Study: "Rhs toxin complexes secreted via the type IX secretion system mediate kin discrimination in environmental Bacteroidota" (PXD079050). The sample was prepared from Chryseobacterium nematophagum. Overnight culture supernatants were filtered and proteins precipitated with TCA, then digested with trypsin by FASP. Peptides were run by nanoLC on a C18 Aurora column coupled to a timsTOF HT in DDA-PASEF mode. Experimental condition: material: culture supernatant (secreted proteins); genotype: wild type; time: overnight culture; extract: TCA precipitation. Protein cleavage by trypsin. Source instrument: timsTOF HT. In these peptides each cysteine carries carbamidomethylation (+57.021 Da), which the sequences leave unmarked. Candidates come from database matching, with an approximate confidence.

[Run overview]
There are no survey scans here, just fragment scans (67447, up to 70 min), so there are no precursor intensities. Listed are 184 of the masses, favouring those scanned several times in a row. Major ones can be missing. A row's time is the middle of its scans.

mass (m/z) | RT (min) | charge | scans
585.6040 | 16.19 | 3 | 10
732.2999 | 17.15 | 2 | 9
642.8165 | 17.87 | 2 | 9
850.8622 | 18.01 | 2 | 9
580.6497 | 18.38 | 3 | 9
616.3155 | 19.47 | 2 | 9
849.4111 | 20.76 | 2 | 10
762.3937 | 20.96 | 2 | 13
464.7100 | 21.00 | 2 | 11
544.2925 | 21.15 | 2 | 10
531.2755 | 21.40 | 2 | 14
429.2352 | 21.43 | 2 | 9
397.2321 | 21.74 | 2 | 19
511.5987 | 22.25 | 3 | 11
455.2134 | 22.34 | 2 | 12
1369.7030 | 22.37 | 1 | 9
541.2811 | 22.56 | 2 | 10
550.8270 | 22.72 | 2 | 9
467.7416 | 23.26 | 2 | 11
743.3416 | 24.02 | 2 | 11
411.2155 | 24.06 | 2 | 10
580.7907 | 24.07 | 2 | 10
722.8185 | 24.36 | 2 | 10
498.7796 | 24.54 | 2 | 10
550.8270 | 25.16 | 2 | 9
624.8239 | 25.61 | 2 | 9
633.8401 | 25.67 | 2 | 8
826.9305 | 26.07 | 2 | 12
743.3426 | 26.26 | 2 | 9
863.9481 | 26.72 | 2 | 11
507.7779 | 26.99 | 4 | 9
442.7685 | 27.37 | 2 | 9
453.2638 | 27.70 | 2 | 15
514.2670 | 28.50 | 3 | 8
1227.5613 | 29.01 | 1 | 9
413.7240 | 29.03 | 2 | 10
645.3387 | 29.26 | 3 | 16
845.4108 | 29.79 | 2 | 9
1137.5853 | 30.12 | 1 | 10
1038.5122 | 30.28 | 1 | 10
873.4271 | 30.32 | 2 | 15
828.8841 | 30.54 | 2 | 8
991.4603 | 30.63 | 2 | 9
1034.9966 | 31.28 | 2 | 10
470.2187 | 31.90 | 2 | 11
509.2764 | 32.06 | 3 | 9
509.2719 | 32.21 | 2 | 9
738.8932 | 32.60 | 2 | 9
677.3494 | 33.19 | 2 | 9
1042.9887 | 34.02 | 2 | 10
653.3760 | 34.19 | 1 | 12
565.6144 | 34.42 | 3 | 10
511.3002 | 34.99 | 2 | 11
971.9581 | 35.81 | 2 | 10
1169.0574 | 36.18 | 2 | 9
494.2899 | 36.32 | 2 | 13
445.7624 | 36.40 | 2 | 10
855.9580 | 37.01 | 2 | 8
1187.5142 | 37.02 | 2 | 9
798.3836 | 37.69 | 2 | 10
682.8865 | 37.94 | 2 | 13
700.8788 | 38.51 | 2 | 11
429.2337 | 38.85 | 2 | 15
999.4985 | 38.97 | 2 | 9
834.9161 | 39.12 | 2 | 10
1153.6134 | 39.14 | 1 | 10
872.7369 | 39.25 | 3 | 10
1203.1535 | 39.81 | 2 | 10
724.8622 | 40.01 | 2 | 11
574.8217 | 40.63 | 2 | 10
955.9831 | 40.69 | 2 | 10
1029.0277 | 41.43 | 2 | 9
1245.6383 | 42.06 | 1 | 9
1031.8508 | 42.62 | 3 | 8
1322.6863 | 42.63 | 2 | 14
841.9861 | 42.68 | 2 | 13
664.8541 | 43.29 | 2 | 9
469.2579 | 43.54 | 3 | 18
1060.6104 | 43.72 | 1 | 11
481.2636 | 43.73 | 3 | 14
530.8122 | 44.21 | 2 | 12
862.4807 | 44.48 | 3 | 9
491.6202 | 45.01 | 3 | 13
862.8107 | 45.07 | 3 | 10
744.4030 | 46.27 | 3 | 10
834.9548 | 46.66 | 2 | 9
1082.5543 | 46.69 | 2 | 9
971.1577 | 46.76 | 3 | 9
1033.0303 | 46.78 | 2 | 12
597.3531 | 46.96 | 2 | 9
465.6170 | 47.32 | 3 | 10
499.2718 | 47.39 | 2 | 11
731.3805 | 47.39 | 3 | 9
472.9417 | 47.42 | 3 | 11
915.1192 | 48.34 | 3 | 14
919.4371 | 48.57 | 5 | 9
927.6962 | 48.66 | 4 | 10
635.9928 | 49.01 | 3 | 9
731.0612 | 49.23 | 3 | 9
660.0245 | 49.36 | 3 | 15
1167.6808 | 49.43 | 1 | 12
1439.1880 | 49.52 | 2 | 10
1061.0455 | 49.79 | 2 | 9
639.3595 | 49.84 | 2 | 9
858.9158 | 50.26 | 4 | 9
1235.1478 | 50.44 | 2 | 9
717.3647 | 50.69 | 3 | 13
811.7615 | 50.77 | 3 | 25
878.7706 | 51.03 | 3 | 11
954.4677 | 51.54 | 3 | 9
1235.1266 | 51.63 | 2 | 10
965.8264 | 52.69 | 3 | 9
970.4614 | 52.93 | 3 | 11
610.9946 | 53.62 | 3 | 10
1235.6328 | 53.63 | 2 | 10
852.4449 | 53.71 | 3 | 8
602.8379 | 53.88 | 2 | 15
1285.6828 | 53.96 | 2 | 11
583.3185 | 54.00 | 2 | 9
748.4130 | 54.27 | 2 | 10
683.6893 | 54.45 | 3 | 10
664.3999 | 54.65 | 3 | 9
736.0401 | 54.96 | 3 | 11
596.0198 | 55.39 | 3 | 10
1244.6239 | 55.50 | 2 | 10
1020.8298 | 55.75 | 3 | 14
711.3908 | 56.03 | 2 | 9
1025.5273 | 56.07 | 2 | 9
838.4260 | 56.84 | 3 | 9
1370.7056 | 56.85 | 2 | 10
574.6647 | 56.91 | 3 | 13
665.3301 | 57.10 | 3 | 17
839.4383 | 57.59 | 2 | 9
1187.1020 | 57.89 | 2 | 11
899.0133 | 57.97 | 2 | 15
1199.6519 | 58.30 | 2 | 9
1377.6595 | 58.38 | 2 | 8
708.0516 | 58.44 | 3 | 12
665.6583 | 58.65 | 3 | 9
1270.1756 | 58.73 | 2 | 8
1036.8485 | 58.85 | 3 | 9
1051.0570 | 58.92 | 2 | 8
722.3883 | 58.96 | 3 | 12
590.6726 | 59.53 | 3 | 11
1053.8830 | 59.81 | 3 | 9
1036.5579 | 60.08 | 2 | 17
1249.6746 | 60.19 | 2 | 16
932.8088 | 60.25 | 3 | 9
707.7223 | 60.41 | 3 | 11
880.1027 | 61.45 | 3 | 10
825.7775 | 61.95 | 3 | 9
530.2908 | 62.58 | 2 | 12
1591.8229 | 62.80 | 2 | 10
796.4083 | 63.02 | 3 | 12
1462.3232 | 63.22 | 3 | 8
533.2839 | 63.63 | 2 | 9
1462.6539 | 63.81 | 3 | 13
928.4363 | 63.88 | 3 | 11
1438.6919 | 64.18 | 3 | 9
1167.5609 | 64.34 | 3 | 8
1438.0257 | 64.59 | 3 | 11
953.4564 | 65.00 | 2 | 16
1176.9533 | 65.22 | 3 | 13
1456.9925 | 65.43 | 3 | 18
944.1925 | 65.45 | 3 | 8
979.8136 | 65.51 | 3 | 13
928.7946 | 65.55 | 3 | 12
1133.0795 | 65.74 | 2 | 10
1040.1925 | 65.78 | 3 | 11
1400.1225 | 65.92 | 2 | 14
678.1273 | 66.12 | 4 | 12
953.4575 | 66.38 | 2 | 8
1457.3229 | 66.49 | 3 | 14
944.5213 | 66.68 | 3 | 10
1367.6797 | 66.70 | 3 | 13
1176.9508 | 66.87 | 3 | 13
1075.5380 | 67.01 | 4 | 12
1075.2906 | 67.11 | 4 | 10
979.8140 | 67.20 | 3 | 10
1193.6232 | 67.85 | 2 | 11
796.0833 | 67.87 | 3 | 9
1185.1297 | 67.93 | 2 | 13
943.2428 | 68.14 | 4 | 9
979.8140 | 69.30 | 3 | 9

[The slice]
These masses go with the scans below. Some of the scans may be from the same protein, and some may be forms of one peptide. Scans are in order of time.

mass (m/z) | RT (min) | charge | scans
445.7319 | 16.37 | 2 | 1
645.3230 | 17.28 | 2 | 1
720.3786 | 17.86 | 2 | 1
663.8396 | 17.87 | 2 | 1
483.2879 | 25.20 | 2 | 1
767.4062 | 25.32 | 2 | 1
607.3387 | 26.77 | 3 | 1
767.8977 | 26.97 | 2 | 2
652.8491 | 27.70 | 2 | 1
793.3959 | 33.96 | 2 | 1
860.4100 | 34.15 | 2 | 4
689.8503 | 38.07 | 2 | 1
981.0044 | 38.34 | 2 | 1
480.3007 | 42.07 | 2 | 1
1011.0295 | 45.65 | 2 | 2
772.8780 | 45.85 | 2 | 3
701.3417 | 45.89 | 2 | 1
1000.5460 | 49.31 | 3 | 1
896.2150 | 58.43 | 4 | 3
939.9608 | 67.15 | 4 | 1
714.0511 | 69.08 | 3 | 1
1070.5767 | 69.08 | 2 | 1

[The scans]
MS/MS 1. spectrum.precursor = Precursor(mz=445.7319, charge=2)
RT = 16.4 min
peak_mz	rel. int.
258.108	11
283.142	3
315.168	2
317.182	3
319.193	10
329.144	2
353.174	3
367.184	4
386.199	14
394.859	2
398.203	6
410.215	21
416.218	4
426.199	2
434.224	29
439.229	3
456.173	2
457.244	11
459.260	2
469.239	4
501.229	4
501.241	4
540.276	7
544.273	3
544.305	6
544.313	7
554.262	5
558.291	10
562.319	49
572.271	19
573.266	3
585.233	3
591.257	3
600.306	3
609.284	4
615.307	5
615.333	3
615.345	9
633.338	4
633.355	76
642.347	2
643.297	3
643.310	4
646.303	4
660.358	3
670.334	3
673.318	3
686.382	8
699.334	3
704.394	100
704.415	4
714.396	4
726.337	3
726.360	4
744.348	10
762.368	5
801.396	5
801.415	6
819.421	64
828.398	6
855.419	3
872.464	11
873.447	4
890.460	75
Best match: ADAAKDATK - 99%
What each peak is:
b3: 258.108
AKD internal: 315.168
y6(2+): 317.182
y3: 319.193
b4: 329.144
y8(2+): 410.215
y4-H2O: 416.218
y4: 434.224
b5-H2O: 439.229
b5: 457.244
a6: 544.273
y5-H2O: 544.313
b6-H2O: 554.262
y5: 562.319
b6: 572.271
a7: 615.307
y6-H2O: 615.345
y6: 633.355
b7: 643.310
y7-H2O: 686.382
y7: 704.394
b8-H2O: 726.337
b8: 744.348
y8-H2O: 801.415
y8: 819.421
p: 890.460

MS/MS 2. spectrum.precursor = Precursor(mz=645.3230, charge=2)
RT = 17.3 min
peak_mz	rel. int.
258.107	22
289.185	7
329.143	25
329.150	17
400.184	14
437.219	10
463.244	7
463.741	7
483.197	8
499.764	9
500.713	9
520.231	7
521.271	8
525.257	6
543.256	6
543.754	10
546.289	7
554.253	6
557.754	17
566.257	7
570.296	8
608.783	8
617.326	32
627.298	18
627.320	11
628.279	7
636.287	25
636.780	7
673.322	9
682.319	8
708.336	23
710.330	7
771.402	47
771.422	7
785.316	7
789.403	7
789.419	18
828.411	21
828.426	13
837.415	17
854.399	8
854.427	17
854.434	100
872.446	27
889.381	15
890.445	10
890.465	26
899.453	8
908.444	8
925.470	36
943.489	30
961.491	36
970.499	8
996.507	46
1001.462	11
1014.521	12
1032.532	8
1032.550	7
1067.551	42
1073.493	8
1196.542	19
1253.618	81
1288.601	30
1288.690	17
Best match: DAAAATTAAGAEAAK - 99%
What each peak is:
b3: 258.107
y3: 289.185
b4: 329.143
b5: 400.184
y10-NH3(2+): 437.219
y6: 546.289
y7: 617.326
b8: 673.322
y9-H2O: 771.402
y9: 789.403
b11-H2O: 854.399
y10-H2O: 872.446
y10: 890.465
y11-H2O: 943.489
y11: 961.491
b12: 1001.462
y12-H2O: 1014.521
y12: 1032.532

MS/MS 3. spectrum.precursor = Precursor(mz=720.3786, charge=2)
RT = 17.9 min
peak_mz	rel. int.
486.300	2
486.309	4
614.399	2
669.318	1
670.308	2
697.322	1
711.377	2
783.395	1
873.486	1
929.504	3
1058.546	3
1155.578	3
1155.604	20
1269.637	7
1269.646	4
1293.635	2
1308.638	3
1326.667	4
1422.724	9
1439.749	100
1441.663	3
Best match: IGNPEGEEKPNKK - 99%
What each peak is:
y4: 486.300
y5: 614.399
a7: 669.318
PEGEEK internal: 670.308
b7: 697.322
p-H2O(2+): 711.377
y8: 929.504
y9: 1058.546
y10: 1155.604
y11: 1269.646
b12: 1293.635
y12-H2O: 1308.638
y12: 1326.667
p: 1439.749

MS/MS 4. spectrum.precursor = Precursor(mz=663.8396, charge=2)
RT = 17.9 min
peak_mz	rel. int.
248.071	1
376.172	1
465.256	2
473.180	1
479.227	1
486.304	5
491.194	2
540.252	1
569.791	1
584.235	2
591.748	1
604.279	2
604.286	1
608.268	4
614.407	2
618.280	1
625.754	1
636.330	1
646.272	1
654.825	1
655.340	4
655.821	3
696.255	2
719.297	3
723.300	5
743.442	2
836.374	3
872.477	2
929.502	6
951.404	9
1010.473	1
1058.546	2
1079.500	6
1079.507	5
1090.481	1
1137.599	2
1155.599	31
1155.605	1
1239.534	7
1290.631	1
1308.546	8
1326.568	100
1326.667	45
Relative to scan 3, the neutral mass is about 113.08 Da lighter. Recurring here: that scan's y4, y8, y9 and y10. Moved by the same mass: scan 3's b7 to 584.235 (b6 here).
Best match: GNPEGEEKPNKK - 99%
What each peak is:
y8(2+): 465.256
y4: 486.304
y10-NH3(2+): 569.791
b6: 584.235
p-H2O(2+): 654.825
b7-NH3: 696.255
y6: 743.442
y7: 872.477
y8: 929.502
y9: 1058.546
y10-H2O: 1137.599
y10: 1155.599
p: 1326.667

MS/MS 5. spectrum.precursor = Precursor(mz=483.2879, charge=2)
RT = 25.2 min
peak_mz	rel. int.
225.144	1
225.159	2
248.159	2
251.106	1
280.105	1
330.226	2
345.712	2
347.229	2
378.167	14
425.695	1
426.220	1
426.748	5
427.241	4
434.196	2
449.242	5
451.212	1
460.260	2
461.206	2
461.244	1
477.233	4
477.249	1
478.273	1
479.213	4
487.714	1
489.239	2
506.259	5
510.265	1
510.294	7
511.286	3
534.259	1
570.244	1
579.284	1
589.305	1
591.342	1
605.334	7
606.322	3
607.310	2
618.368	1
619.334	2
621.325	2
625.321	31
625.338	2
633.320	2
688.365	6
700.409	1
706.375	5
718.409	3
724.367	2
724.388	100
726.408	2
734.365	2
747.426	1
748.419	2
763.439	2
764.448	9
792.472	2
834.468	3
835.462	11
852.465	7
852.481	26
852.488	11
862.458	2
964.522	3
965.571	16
Best match: LKVDYVTK - 99%
What each peak is:
b2-NH3: 225.159
y2: 248.159
y3: 347.229
VDY internal: 378.167
y7(2+): 426.748
VDYV internal: 477.233
DYVT internal: 479.213
KVDY internal: 506.259
y4: 510.294
y5-H2O: 607.310
b5: 619.334
y5: 625.321
b6-H2O: 700.409
y6-H2O: 706.375
b6: 718.409
y6: 724.388
y7-H2O: 834.468
y7-NH3: 835.462
y7: 852.481
p: 965.571

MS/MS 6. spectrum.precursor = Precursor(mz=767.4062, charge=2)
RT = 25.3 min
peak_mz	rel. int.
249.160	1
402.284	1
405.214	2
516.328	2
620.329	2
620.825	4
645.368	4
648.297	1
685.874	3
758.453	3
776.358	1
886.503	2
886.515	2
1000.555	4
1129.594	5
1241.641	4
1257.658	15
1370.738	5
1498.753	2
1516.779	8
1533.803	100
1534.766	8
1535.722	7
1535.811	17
Best match: YIQENQLENVKR - 99%
What each peak is:
a2: 249.160
y3: 402.284
b3: 405.214
y4: 516.328
y10-H2O(2+): 620.329
y10-NH3(2+): 620.825
y5: 645.368
b5: 648.297
y11(2+): 685.874
y6: 758.453
b6: 776.358
y7: 886.515
y8: 1000.555
y9: 1129.594
y10: 1257.658
y11: 1370.738
p: 1533.803

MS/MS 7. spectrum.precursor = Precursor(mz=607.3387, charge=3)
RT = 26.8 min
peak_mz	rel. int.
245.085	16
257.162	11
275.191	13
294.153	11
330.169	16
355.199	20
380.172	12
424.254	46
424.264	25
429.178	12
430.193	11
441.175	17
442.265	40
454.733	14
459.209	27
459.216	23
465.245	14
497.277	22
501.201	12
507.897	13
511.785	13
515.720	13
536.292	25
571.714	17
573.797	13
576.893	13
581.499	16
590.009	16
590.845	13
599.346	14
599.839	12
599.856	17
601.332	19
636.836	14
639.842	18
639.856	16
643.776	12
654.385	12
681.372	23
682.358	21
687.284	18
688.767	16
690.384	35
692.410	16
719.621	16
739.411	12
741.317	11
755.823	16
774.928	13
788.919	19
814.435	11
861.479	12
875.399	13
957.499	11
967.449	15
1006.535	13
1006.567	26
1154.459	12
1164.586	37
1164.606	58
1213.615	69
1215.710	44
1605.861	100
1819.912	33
Best match: TIDEIKNPRPVDPTPK - 90%
What each peak is:
b3: 330.169
y4-H2O: 424.254
y4: 442.265
b4: 459.209
p-H2O(3+): 601.332
b14(2+): 788.919
b7: 814.435
y9: 1006.567
y14: 1605.861

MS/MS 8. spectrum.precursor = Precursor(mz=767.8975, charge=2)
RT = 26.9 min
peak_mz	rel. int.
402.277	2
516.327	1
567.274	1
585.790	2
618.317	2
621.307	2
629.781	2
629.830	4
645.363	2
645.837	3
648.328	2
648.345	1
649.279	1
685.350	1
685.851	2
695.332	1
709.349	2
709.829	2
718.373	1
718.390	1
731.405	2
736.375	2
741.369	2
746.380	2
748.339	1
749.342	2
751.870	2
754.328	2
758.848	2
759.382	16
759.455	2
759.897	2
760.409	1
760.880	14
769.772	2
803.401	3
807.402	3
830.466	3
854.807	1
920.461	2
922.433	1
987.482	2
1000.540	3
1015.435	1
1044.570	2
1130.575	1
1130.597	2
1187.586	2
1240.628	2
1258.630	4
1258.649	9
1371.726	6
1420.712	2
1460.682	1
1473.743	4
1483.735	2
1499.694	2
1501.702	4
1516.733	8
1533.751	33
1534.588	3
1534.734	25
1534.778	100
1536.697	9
Best match: YIQ[+0.9840]ENQLENVKR - 45% or YIQEN[+0.9840]QLENVKR - 25%
The peaks do not settle the modification site.
What each peak is for the first candidate:
y3: 402.277
y4: 516.327
y10-NH3(2+): 621.307
y10(2+): 629.830
y5: 645.363
b5: 649.279
p-NH3(2+): 759.382
y8: 1000.540
y10-H2O: 1240.628
y10: 1258.630
y11: 1371.726
p: 1534.778

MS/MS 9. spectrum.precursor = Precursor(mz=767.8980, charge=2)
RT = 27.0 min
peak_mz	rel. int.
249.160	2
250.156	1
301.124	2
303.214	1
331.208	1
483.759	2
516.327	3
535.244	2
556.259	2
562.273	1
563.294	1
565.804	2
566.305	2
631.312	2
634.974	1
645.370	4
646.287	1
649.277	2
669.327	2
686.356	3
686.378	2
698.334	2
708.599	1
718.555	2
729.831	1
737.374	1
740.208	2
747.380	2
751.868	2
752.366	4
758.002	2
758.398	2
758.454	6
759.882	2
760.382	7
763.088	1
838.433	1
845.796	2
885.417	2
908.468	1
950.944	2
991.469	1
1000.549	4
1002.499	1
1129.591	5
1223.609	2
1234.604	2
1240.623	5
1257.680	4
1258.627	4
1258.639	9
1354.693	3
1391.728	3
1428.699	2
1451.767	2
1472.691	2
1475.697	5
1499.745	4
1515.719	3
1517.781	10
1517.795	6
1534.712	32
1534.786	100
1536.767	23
Against scan 6, the neutral mass is about 0.98 Da heavier. The peaks in common include that scan's y4, y5, y6, y8 and y9. Moved by the same mass, divided by the ion's charge: scan 6's b5 to 649.277, y10 to 1258.639, y11(2+) to 686.356.
Best match: YIQ[+0.9840]ENQLENVKR - 99%
What each peak is:
a2: 249.160
y2: 303.214
y4: 516.327
b4: 535.244
y5: 645.370
b5: 649.277
y11(2+): 686.356
y6: 758.454
y8: 1000.549
y9: 1129.591
y10-H2O: 1240.623
y10: 1258.639
y11-NH3: 1354.693
p: 1534.786

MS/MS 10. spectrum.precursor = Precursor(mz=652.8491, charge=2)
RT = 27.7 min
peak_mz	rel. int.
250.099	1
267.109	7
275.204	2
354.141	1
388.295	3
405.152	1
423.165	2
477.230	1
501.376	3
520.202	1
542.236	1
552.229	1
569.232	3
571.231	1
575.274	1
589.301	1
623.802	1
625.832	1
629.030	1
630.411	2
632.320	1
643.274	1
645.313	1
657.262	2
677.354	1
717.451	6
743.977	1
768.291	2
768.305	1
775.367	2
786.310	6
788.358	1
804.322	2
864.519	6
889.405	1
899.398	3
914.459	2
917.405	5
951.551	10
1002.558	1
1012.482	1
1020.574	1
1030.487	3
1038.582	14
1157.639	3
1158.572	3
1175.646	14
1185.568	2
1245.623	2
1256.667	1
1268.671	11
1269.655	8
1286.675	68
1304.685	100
Best match: EHSSFSEILKK - 99%
What each peak is:
b2: 267.109
y2: 275.204
b3: 354.141
y3: 388.295
b4-H2O: 423.165
y4: 501.376
y5: 630.411
b6-H2O: 657.262
y6: 717.451
b7-H2O: 786.310
b7: 804.322
y7: 864.519
a8: 889.405
b8-H2O: 899.398
b8: 917.405
y8: 951.551
b9-H2O: 1012.482
y9-H2O: 1020.574
b9: 1030.487
y9: 1038.582
y10-H2O: 1157.639
b10: 1158.572
y10: 1175.646
p: 1304.685

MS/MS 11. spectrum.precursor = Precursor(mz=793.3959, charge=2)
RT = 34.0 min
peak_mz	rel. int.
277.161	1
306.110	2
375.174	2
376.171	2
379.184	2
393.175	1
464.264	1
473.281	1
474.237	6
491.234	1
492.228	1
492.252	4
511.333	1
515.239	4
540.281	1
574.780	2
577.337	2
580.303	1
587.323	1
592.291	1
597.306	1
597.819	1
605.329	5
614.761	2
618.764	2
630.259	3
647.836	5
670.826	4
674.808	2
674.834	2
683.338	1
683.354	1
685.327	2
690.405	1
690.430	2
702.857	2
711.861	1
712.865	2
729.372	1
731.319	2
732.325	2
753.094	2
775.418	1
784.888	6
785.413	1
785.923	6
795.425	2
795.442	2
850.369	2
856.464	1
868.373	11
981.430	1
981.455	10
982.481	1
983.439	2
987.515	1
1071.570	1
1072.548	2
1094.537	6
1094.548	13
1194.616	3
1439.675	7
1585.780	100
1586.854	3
Best match: YGATVILHTDHCAK - 99%
What each peak is:
b4: 393.175
b5-H2O: 474.237
y8(2+): 491.234
b5: 492.252
y4: 515.239
a6: 577.337
b6-H2O: 587.323
y10(2+): 597.306
b6: 605.329
y5: 630.259
y11(2+): 647.836
y12-NH3(2+): 674.834
y12(2+): 683.354
y13-H2O(2+): 702.857
y13(2+): 711.861
y6: 731.319
p-NH3(2+): 784.888
y7-H2O: 850.369
y7: 868.373
y8: 981.455
y9: 1094.537
b13: 1439.675
p: 1585.780

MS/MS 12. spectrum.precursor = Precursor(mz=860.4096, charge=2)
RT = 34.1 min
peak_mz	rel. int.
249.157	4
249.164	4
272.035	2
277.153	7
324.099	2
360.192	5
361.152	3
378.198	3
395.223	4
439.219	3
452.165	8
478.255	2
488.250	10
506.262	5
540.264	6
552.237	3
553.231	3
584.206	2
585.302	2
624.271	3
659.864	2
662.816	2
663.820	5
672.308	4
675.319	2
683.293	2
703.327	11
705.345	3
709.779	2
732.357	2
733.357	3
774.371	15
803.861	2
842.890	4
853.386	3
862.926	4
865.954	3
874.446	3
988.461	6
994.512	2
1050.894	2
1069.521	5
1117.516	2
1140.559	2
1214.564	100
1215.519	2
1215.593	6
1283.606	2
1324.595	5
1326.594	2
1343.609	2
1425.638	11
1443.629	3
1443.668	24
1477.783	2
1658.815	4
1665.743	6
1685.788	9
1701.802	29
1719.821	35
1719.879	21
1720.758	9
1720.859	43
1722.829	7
Best match: LYTQPEDVAYTYEK - 99%
What each peak is:
a2: 249.157
b2: 277.153
b3-H2O: 360.192
b3: 378.198
y3: 439.219
b4-H2O: 488.250
b4: 506.262
y4: 540.264
b5-H2O: 585.302
y11-H2O(2+): 662.816
y5: 703.327
b6: 732.357
y6: 774.371
y13(2+): 803.861
y8: 988.461
y9: 1117.516
y10: 1214.564
y11-H2O: 1324.595
y12-H2O: 1425.638
y12: 1443.668
p: 1719.821

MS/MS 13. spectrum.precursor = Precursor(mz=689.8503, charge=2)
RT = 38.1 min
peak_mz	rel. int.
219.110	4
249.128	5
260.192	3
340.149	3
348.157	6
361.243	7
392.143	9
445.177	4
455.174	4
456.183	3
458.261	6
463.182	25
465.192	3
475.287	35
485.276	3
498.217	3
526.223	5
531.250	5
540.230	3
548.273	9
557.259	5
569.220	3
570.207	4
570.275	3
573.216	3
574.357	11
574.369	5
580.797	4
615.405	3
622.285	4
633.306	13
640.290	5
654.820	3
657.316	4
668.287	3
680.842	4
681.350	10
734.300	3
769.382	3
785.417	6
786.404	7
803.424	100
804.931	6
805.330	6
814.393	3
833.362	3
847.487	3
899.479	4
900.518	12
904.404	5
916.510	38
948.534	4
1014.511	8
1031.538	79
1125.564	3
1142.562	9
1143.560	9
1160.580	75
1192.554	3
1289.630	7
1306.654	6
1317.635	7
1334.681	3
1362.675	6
Best match: AFEDLNN[+0.9840]VNTLK - 75% or AFEDLN[+0.9840]NVNTLK - 20%
The peaks do not settle the modification site.
What each peak is for the first candidate:
b2: 219.110
y2: 260.192
b3: 348.157
y3: 361.243
FED internal: 392.143
b4-H2O: 445.177
y4-NH3: 458.261
b4: 463.182
y4: 475.287
y5: 574.357
y10(2+): 580.797
p-H2O(2+): 680.842
y7-H2O: 785.417
y7-NH3: 786.404
y7: 803.424
b7: 805.330
y8-NH3: 899.479
b8: 904.404
y8: 916.510
y9-NH3: 1014.511
y9: 1031.538
y10-H2O: 1142.562
y10-NH3: 1143.560
y10: 1160.580
y11-H2O: 1289.630

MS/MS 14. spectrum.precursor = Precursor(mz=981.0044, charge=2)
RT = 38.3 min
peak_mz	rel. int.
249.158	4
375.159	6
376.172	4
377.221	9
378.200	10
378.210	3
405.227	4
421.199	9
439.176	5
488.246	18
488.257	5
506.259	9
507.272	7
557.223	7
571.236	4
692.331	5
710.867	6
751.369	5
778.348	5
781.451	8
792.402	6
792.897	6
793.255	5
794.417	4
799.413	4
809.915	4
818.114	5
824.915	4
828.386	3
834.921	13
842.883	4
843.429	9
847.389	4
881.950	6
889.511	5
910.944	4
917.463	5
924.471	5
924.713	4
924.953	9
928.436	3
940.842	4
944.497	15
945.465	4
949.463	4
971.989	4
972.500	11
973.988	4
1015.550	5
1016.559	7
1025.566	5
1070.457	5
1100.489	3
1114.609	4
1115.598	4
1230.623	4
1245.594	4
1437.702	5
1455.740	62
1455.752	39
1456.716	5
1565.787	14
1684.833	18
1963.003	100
Against scan 12, the neutral mass is about 241.19 Da heavier. The peaks in common include that scan's b3 and b4. Shifted by that mass: that scan's y4 to 781.451 (y6 here), y5 to 944.497 (y7 here), y6 to 1015.550 (y8 here), y10 to 1455.740 (y12 here), y12 to 1684.833 (y14 here).
Best match: LYTQPEDVAYTYEKLK - 99%
What each peak is:
a2: 249.158
b3: 378.200
b4-H2O: 488.246
b4: 506.259
YTYE internal: 557.223
y6: 781.451
y13(2+): 792.402
y13(2+) isotope: 792.897
b14-NH3(2+): 842.883
b7: 847.389
y15(2+): 924.471
b8-H2O: 928.436
y7: 944.497
p-H2O(2+): 971.989
p-NH3(2+): 972.500
y8: 1015.550
y9: 1114.609
y12-H2O: 1437.702
y12: 1455.740
y13-H2O: 1565.787
y14: 1684.833

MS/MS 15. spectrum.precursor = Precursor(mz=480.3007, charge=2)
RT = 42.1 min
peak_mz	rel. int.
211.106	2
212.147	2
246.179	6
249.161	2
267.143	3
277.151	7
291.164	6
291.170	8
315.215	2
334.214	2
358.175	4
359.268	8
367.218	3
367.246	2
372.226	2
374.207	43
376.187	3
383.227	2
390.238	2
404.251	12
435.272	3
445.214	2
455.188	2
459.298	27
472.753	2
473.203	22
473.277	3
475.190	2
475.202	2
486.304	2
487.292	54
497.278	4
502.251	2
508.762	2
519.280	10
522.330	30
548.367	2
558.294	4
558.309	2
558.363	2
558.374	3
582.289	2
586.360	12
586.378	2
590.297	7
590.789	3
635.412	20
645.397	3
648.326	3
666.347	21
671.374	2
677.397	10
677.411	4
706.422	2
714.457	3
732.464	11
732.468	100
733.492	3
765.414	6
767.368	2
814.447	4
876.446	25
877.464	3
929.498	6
Best match: NIPIYLVK - 90%
What each peak is:
b2-NH3: 211.106
y2: 246.179
y3: 359.268
y4: 522.330
y5: 635.412
y6: 732.464

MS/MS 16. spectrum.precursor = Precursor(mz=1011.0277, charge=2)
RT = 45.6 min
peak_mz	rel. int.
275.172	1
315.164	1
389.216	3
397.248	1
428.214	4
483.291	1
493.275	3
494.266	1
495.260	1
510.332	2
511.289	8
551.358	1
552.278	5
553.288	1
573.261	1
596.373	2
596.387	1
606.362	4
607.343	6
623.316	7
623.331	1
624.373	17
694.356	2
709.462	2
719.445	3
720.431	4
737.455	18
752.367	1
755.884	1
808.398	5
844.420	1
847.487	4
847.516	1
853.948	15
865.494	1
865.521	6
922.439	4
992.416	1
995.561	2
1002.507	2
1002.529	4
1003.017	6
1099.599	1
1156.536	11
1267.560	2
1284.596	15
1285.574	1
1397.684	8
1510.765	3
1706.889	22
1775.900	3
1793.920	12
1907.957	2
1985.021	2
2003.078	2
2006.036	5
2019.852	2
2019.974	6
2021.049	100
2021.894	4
Best match: LNSPVIIQFSNGGAAYNAGK - 99%
What each peak is:
y3: 275.172
b3: 315.164
y4: 389.216
SPVI internal: 397.248
a5: 483.291
b5-H2O: 493.275
b5-NH3: 494.266
b5: 511.289
PVIIQ internal: 551.358
y5: 552.278
b6-H2O: 606.362
b6-NH3: 607.343
y6: 623.316
b6: 624.373
y7: 694.356
a7: 709.462
b7-H2O: 719.445
b7-NH3: 720.431
b7: 737.455
y15(2+): 755.884
y9: 808.398
b8-H2O: 847.516
y17(2+): 853.948
b8: 865.521
y10: 922.439
b9-NH3: 995.561
p-NH3(2+): 1002.507
y12: 1156.536
y13-NH3: 1267.560
y13: 1284.596
y14: 1397.684
y15: 1510.765
y17: 1706.889
y18-H2O: 1775.900
y18: 1793.920
y19: 1907.957
p: 2021.049

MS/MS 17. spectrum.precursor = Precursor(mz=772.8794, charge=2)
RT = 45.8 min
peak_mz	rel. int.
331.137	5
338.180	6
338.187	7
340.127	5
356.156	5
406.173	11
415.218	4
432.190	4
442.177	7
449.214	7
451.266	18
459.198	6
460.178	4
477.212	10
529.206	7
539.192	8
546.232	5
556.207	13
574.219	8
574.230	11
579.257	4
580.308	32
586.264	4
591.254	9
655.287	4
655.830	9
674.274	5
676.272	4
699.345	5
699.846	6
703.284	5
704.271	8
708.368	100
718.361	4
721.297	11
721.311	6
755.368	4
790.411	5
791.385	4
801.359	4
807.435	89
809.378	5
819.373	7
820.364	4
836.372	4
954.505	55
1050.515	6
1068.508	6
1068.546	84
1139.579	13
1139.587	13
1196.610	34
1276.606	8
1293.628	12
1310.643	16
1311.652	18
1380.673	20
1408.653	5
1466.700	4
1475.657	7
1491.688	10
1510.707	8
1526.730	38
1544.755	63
Best match: FSNGANFVQELYR - 99%
What each peak is:
b3-H2O: 331.137
y2: 338.180
b4: 406.173
a5: 449.214
y3: 451.266
b5-H2O: 459.198
b5-NH3: 460.178
b5: 477.212
b6-NH3: 574.230
y4: 580.308
b6: 591.254
y11(2+): 655.830
y12(2+): 699.345
y12(2+) isotope: 699.846
y5: 708.368
b7-NH3: 721.297
y6-NH3: 790.411
y6: 807.435
b8-H2O: 819.373
b8-NH3: 820.364
y7: 954.505
y8: 1068.546
y9: 1139.587
y10: 1196.610
y11-NH3: 1293.628
y11: 1310.643
y11 isotope: 1311.652
y12-NH3: 1380.673
p: 1544.755

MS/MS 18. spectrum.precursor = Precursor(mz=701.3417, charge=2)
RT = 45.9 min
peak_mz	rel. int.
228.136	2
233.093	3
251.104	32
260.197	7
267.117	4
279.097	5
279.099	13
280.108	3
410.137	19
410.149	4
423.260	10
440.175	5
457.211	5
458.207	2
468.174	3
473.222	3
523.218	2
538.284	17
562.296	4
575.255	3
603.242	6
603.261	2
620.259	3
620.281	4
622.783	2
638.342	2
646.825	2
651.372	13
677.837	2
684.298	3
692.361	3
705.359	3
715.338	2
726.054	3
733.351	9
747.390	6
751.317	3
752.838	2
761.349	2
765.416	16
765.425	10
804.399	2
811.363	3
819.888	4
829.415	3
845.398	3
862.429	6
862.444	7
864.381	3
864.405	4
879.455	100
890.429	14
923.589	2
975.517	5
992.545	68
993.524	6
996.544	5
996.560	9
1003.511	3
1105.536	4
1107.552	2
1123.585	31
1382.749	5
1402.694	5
Best match: DYMINNIDYLK - 99%
What each peak is:
IN internal: 228.136
a2: 251.104
y2: 260.197
b2: 279.097
b3: 410.137
y3: 423.260
MINN internal: 473.222
b4: 523.218
y4: 538.284
y9(2+): 562.296
y5: 651.372
b6: 751.317
y6: 765.416
y7-NH3: 862.429
b7: 864.381
y7: 879.455
y8-NH3: 975.517
y8: 992.545
y9: 1123.585

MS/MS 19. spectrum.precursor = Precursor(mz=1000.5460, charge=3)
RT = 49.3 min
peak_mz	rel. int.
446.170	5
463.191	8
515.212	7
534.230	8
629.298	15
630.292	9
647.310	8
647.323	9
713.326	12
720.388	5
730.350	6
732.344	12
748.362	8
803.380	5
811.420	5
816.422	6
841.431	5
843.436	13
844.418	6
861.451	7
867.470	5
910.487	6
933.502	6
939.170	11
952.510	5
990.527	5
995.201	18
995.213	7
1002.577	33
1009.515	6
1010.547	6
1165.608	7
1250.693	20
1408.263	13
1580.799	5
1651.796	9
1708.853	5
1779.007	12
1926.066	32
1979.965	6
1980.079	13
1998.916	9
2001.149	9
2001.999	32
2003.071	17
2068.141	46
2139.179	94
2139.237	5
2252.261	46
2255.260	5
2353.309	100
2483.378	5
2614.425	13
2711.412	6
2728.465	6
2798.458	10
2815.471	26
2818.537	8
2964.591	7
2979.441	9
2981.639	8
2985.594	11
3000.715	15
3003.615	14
Best match: AISNNFTIAAAFGNVHGVYKPGNVVLTPK - 90%
What each peak is:
b6-NH3: 630.292
b7-H2O: 730.350
b7: 748.362
b8-NH3: 844.418
b8: 861.451
y27(3+): 939.170
y24(2+): 1250.693
y27(2+): 1408.263
y17: 1779.007
y18: 1926.066
y19-NH3: 1980.079
y20: 2068.141
y21: 2139.179
y22: 2252.261
y23: 2353.309
y25: 2614.425
y26: 2728.465
y27-NH3: 2798.458

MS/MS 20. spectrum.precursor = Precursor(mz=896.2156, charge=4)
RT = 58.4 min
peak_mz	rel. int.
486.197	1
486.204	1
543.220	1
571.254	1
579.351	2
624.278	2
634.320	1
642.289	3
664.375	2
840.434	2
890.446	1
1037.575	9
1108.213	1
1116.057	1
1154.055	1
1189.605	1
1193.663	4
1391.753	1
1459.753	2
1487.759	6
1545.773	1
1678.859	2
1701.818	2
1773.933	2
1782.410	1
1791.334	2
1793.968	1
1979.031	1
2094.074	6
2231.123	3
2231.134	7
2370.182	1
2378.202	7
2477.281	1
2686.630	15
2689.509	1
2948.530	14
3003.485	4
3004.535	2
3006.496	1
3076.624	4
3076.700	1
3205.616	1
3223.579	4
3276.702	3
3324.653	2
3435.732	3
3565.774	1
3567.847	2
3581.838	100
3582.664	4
Best match: FGTAEKPINFVFHGGSGSTLEEIREAIDYGVIK - 90%
What each peak is:
y5: 579.351
b6: 634.320
b31(3+): 1108.213
y22(2+): 1189.605
b14: 1545.773
y20: 2094.074
y21: 2231.134
y22: 2378.202
y23: 2477.281
y27: 2948.530
b28: 3003.485
y28: 3076.624
b30: 3223.579
y30: 3276.702
b32: 3435.732
p: 3581.838

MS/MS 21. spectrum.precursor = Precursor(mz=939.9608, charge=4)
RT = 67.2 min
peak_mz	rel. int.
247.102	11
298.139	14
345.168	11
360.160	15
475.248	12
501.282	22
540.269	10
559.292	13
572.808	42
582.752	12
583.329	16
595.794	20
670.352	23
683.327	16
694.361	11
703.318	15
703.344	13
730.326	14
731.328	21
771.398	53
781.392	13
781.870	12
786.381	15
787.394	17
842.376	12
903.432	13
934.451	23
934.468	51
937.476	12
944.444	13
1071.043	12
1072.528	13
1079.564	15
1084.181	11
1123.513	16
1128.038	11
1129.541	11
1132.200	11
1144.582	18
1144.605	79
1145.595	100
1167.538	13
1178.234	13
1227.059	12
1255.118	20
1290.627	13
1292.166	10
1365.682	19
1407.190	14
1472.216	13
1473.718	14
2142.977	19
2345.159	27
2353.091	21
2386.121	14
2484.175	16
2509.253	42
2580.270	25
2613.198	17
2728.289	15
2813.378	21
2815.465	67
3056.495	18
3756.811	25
Best match: VEMLNDLESFAYGMGLLKDEDLEPIYTSGHLEK - 90%
What each peak is:
b3: 360.160
y10(2+): 572.808
y5: 583.329
y6: 670.352
y7: 771.398
y8: 934.468
y16(2+): 937.476
b8: 944.444
b30(3+): 1123.513
y20(2+): 1144.582
y10: 1144.605
y25(2+): 1407.190
y21: 2345.159
b21-H2O: 2353.091
b22: 2484.175
b23: 2613.198
y25: 2813.378
p: 3756.811

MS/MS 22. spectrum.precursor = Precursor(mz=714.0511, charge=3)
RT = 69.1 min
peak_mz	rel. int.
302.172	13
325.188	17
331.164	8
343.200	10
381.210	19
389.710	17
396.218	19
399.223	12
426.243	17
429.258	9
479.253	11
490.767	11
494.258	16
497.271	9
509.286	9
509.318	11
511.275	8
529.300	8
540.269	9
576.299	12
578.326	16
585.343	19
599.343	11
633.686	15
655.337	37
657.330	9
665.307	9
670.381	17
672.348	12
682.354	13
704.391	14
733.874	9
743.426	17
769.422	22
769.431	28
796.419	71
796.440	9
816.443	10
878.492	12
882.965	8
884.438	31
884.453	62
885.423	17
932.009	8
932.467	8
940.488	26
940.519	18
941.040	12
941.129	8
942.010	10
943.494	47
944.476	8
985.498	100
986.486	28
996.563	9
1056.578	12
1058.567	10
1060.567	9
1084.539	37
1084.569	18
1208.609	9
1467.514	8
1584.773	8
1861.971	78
Best match: IFPAGVATGQ[+0.9840]LVTDIFQYAK - 90%
What each peak is:
PAGV internal: 325.188
y3: 381.210
GQ[+0.9840]LV internal: 399.223
b4: 429.258
PAGVAT internal: 497.271
b6: 585.343
y11-NH3(2+): 655.337
y13-H2O(2+): 733.874
y6: 769.422
b9-H2O: 796.440
y17-H2O(2+): 882.965
y7: 884.453
y18(2+): 940.488
b10: 943.494
y8: 985.498
b11: 1056.578
y9: 1084.569
y18-H2O: 1861.971

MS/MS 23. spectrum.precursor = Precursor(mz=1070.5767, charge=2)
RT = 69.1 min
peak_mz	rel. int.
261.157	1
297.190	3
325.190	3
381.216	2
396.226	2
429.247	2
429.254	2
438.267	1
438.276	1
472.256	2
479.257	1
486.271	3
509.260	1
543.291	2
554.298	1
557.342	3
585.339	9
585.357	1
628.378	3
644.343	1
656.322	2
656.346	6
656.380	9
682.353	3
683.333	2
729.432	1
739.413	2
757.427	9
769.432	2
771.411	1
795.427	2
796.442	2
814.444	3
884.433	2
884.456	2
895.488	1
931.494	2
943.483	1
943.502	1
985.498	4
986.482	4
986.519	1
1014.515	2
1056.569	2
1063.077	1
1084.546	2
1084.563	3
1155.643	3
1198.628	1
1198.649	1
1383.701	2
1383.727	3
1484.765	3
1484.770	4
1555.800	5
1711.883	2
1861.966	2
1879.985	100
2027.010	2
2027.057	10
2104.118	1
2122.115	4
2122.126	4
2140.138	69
Same neutral mass as scan 22, in a different charge state and at about the same time. The peaks in common include that scan's b6, b10, b11, y3, y6, y7, y8 and y9.
Best match: IFPAGVATGQ[+0.9840]LVTDIFQYAK - 95%
What each peak is:
b2: 261.157
y3: 381.216
PAGVA internal: 396.226
b4: 429.247
b5: 486.271
a6: 557.342
b6: 585.339
a7: 628.378
y5: 656.346
b7: 656.380
a8: 729.432
b8-H2O: 739.413
b8: 757.427
y6: 769.432
b9-H2O: 796.442
b9: 814.444
y7: 884.456
y18-H2O(2+): 931.494
b10: 943.483
y8: 985.498
b11: 1056.569
y9: 1084.563
b12: 1155.643
y12: 1383.727
y13: 1484.765
b15: 1484.770
y14: 1555.800
y16: 1711.883
y18-H2O: 1861.966
y18: 1879.985
y19: 2027.057
p: 2140.138

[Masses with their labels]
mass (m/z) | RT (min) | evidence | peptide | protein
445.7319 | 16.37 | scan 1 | ADAAKDATK | Entericidin EcnAB (A0A3M7TBW9)
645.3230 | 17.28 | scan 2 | DAAAATTAAGAEAAK | Entericidin EcnAB (A0A3M7TBW9)
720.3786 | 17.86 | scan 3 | IGNPEGEEKPNKK | Fructose-bisphosphate aldolase (A0A3M7LDN2)
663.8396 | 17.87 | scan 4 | GNPEGEEKPNKK | Fructose-bisphosphate aldolase (A0A3M7LDN2)
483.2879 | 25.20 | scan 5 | LKVDYVTK | Glucokinase (A0A3M7LAY5)
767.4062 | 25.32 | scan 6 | YIQENQLENVKR | Glucokinase (A0A3M7LAY5)
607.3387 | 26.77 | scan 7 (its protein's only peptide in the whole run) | TIDEIKNPRPVDPTPK | Peptidoglycan glycosyltransferase (A0A3M7TCC7) (rests on one peptide)
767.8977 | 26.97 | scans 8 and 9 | YIQ[+0.9840]ENQLENVKR | Glucokinase (A0A3M7LAY5)
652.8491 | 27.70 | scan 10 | EHSSFSEILKK | Glucokinase (A0A3M7LAY5)
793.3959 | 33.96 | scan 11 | YGATVILHTDHCAK | Fructose-bisphosphate aldolase (A0A3M7LDN2)
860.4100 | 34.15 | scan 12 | LYTQPEDVAYTYEK | Fructose-bisphosphate aldolase (A0A3M7LDN2)
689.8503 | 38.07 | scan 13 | AFEDLNN[+0.9840]VNTLK (site uncertain) | Fructose-bisphosphate aldolase (A0A3M7LDN2)
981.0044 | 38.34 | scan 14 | LYTQPEDVAYTYEKLK | Fructose-bisphosphate aldolase (A0A3M7LDN2)
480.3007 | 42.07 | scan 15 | NIPIYLVK | Glucokinase (A0A3M7LAY5)
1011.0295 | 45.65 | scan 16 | LNSPVIIQFSNGGAAYNAGK | Fructose-bisphosphate aldolase (A0A3M7LDN2)
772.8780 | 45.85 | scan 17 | FSNGANFVQELYR | Glucokinase (A0A3M7LAY5)
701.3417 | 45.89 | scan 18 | DYMINNIDYLK | Fructose-bisphosphate aldolase (A0A3M7LDN2)
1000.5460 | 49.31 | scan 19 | AISNNFTIAAAFGNVHGVYKPGNVVLTPK | Fructose-bisphosphate aldolase (A0A3M7LDN2)
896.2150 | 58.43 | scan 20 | FGTAEKPINFVFHGGSGSTLEEIREAIDYGVIK | Fructose-bisphosphate aldolase (A0A3M7LDN2)
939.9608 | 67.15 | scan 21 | VEMLNDLESFAYGMGLLKDEDLEPIYTSGHLEK | Glucokinase (A0A3M7LAY5)
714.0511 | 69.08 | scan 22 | IFPAGVATGQ[+0.9840]LVTDIFQYAK | Fructose-bisphosphate aldolase (A0A3M7LDN2)
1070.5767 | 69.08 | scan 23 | IFPAGVATGQ[+0.9840]LVTDIFQYAK | Fructose-bisphosphate aldolase (A0A3M7LDN2)

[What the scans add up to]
- Scans 1 and 2: 2 peptides of Entericidin EcnAB (D1631_01545, A0A3M7TBW9). These scans cover residues 65-79 and 100-108 of its 113 residues.
- Scans 3, 4, 11, 12, 13, 14, 16, 18, 19, 20, 22 and 23: 11 peptides of Fructose-bisphosphate aldolase (D1632_02470, A0A3M7LDN2). These scans cover residues 4-23, 50-69, 97-110, 192-236, 249-281, 298-308, 311-323 and 345-356 of its 356 residues.
- Scans 5, 6, 9, 10, 15, 17 and 21: 6 peptides of Glucokinase (D1632_13965, A0A3M7LAY5). These scans cover residues 50-80, 117-149, 240-252 and 325-332 of its 351 residues. Scan 8 may belong here too.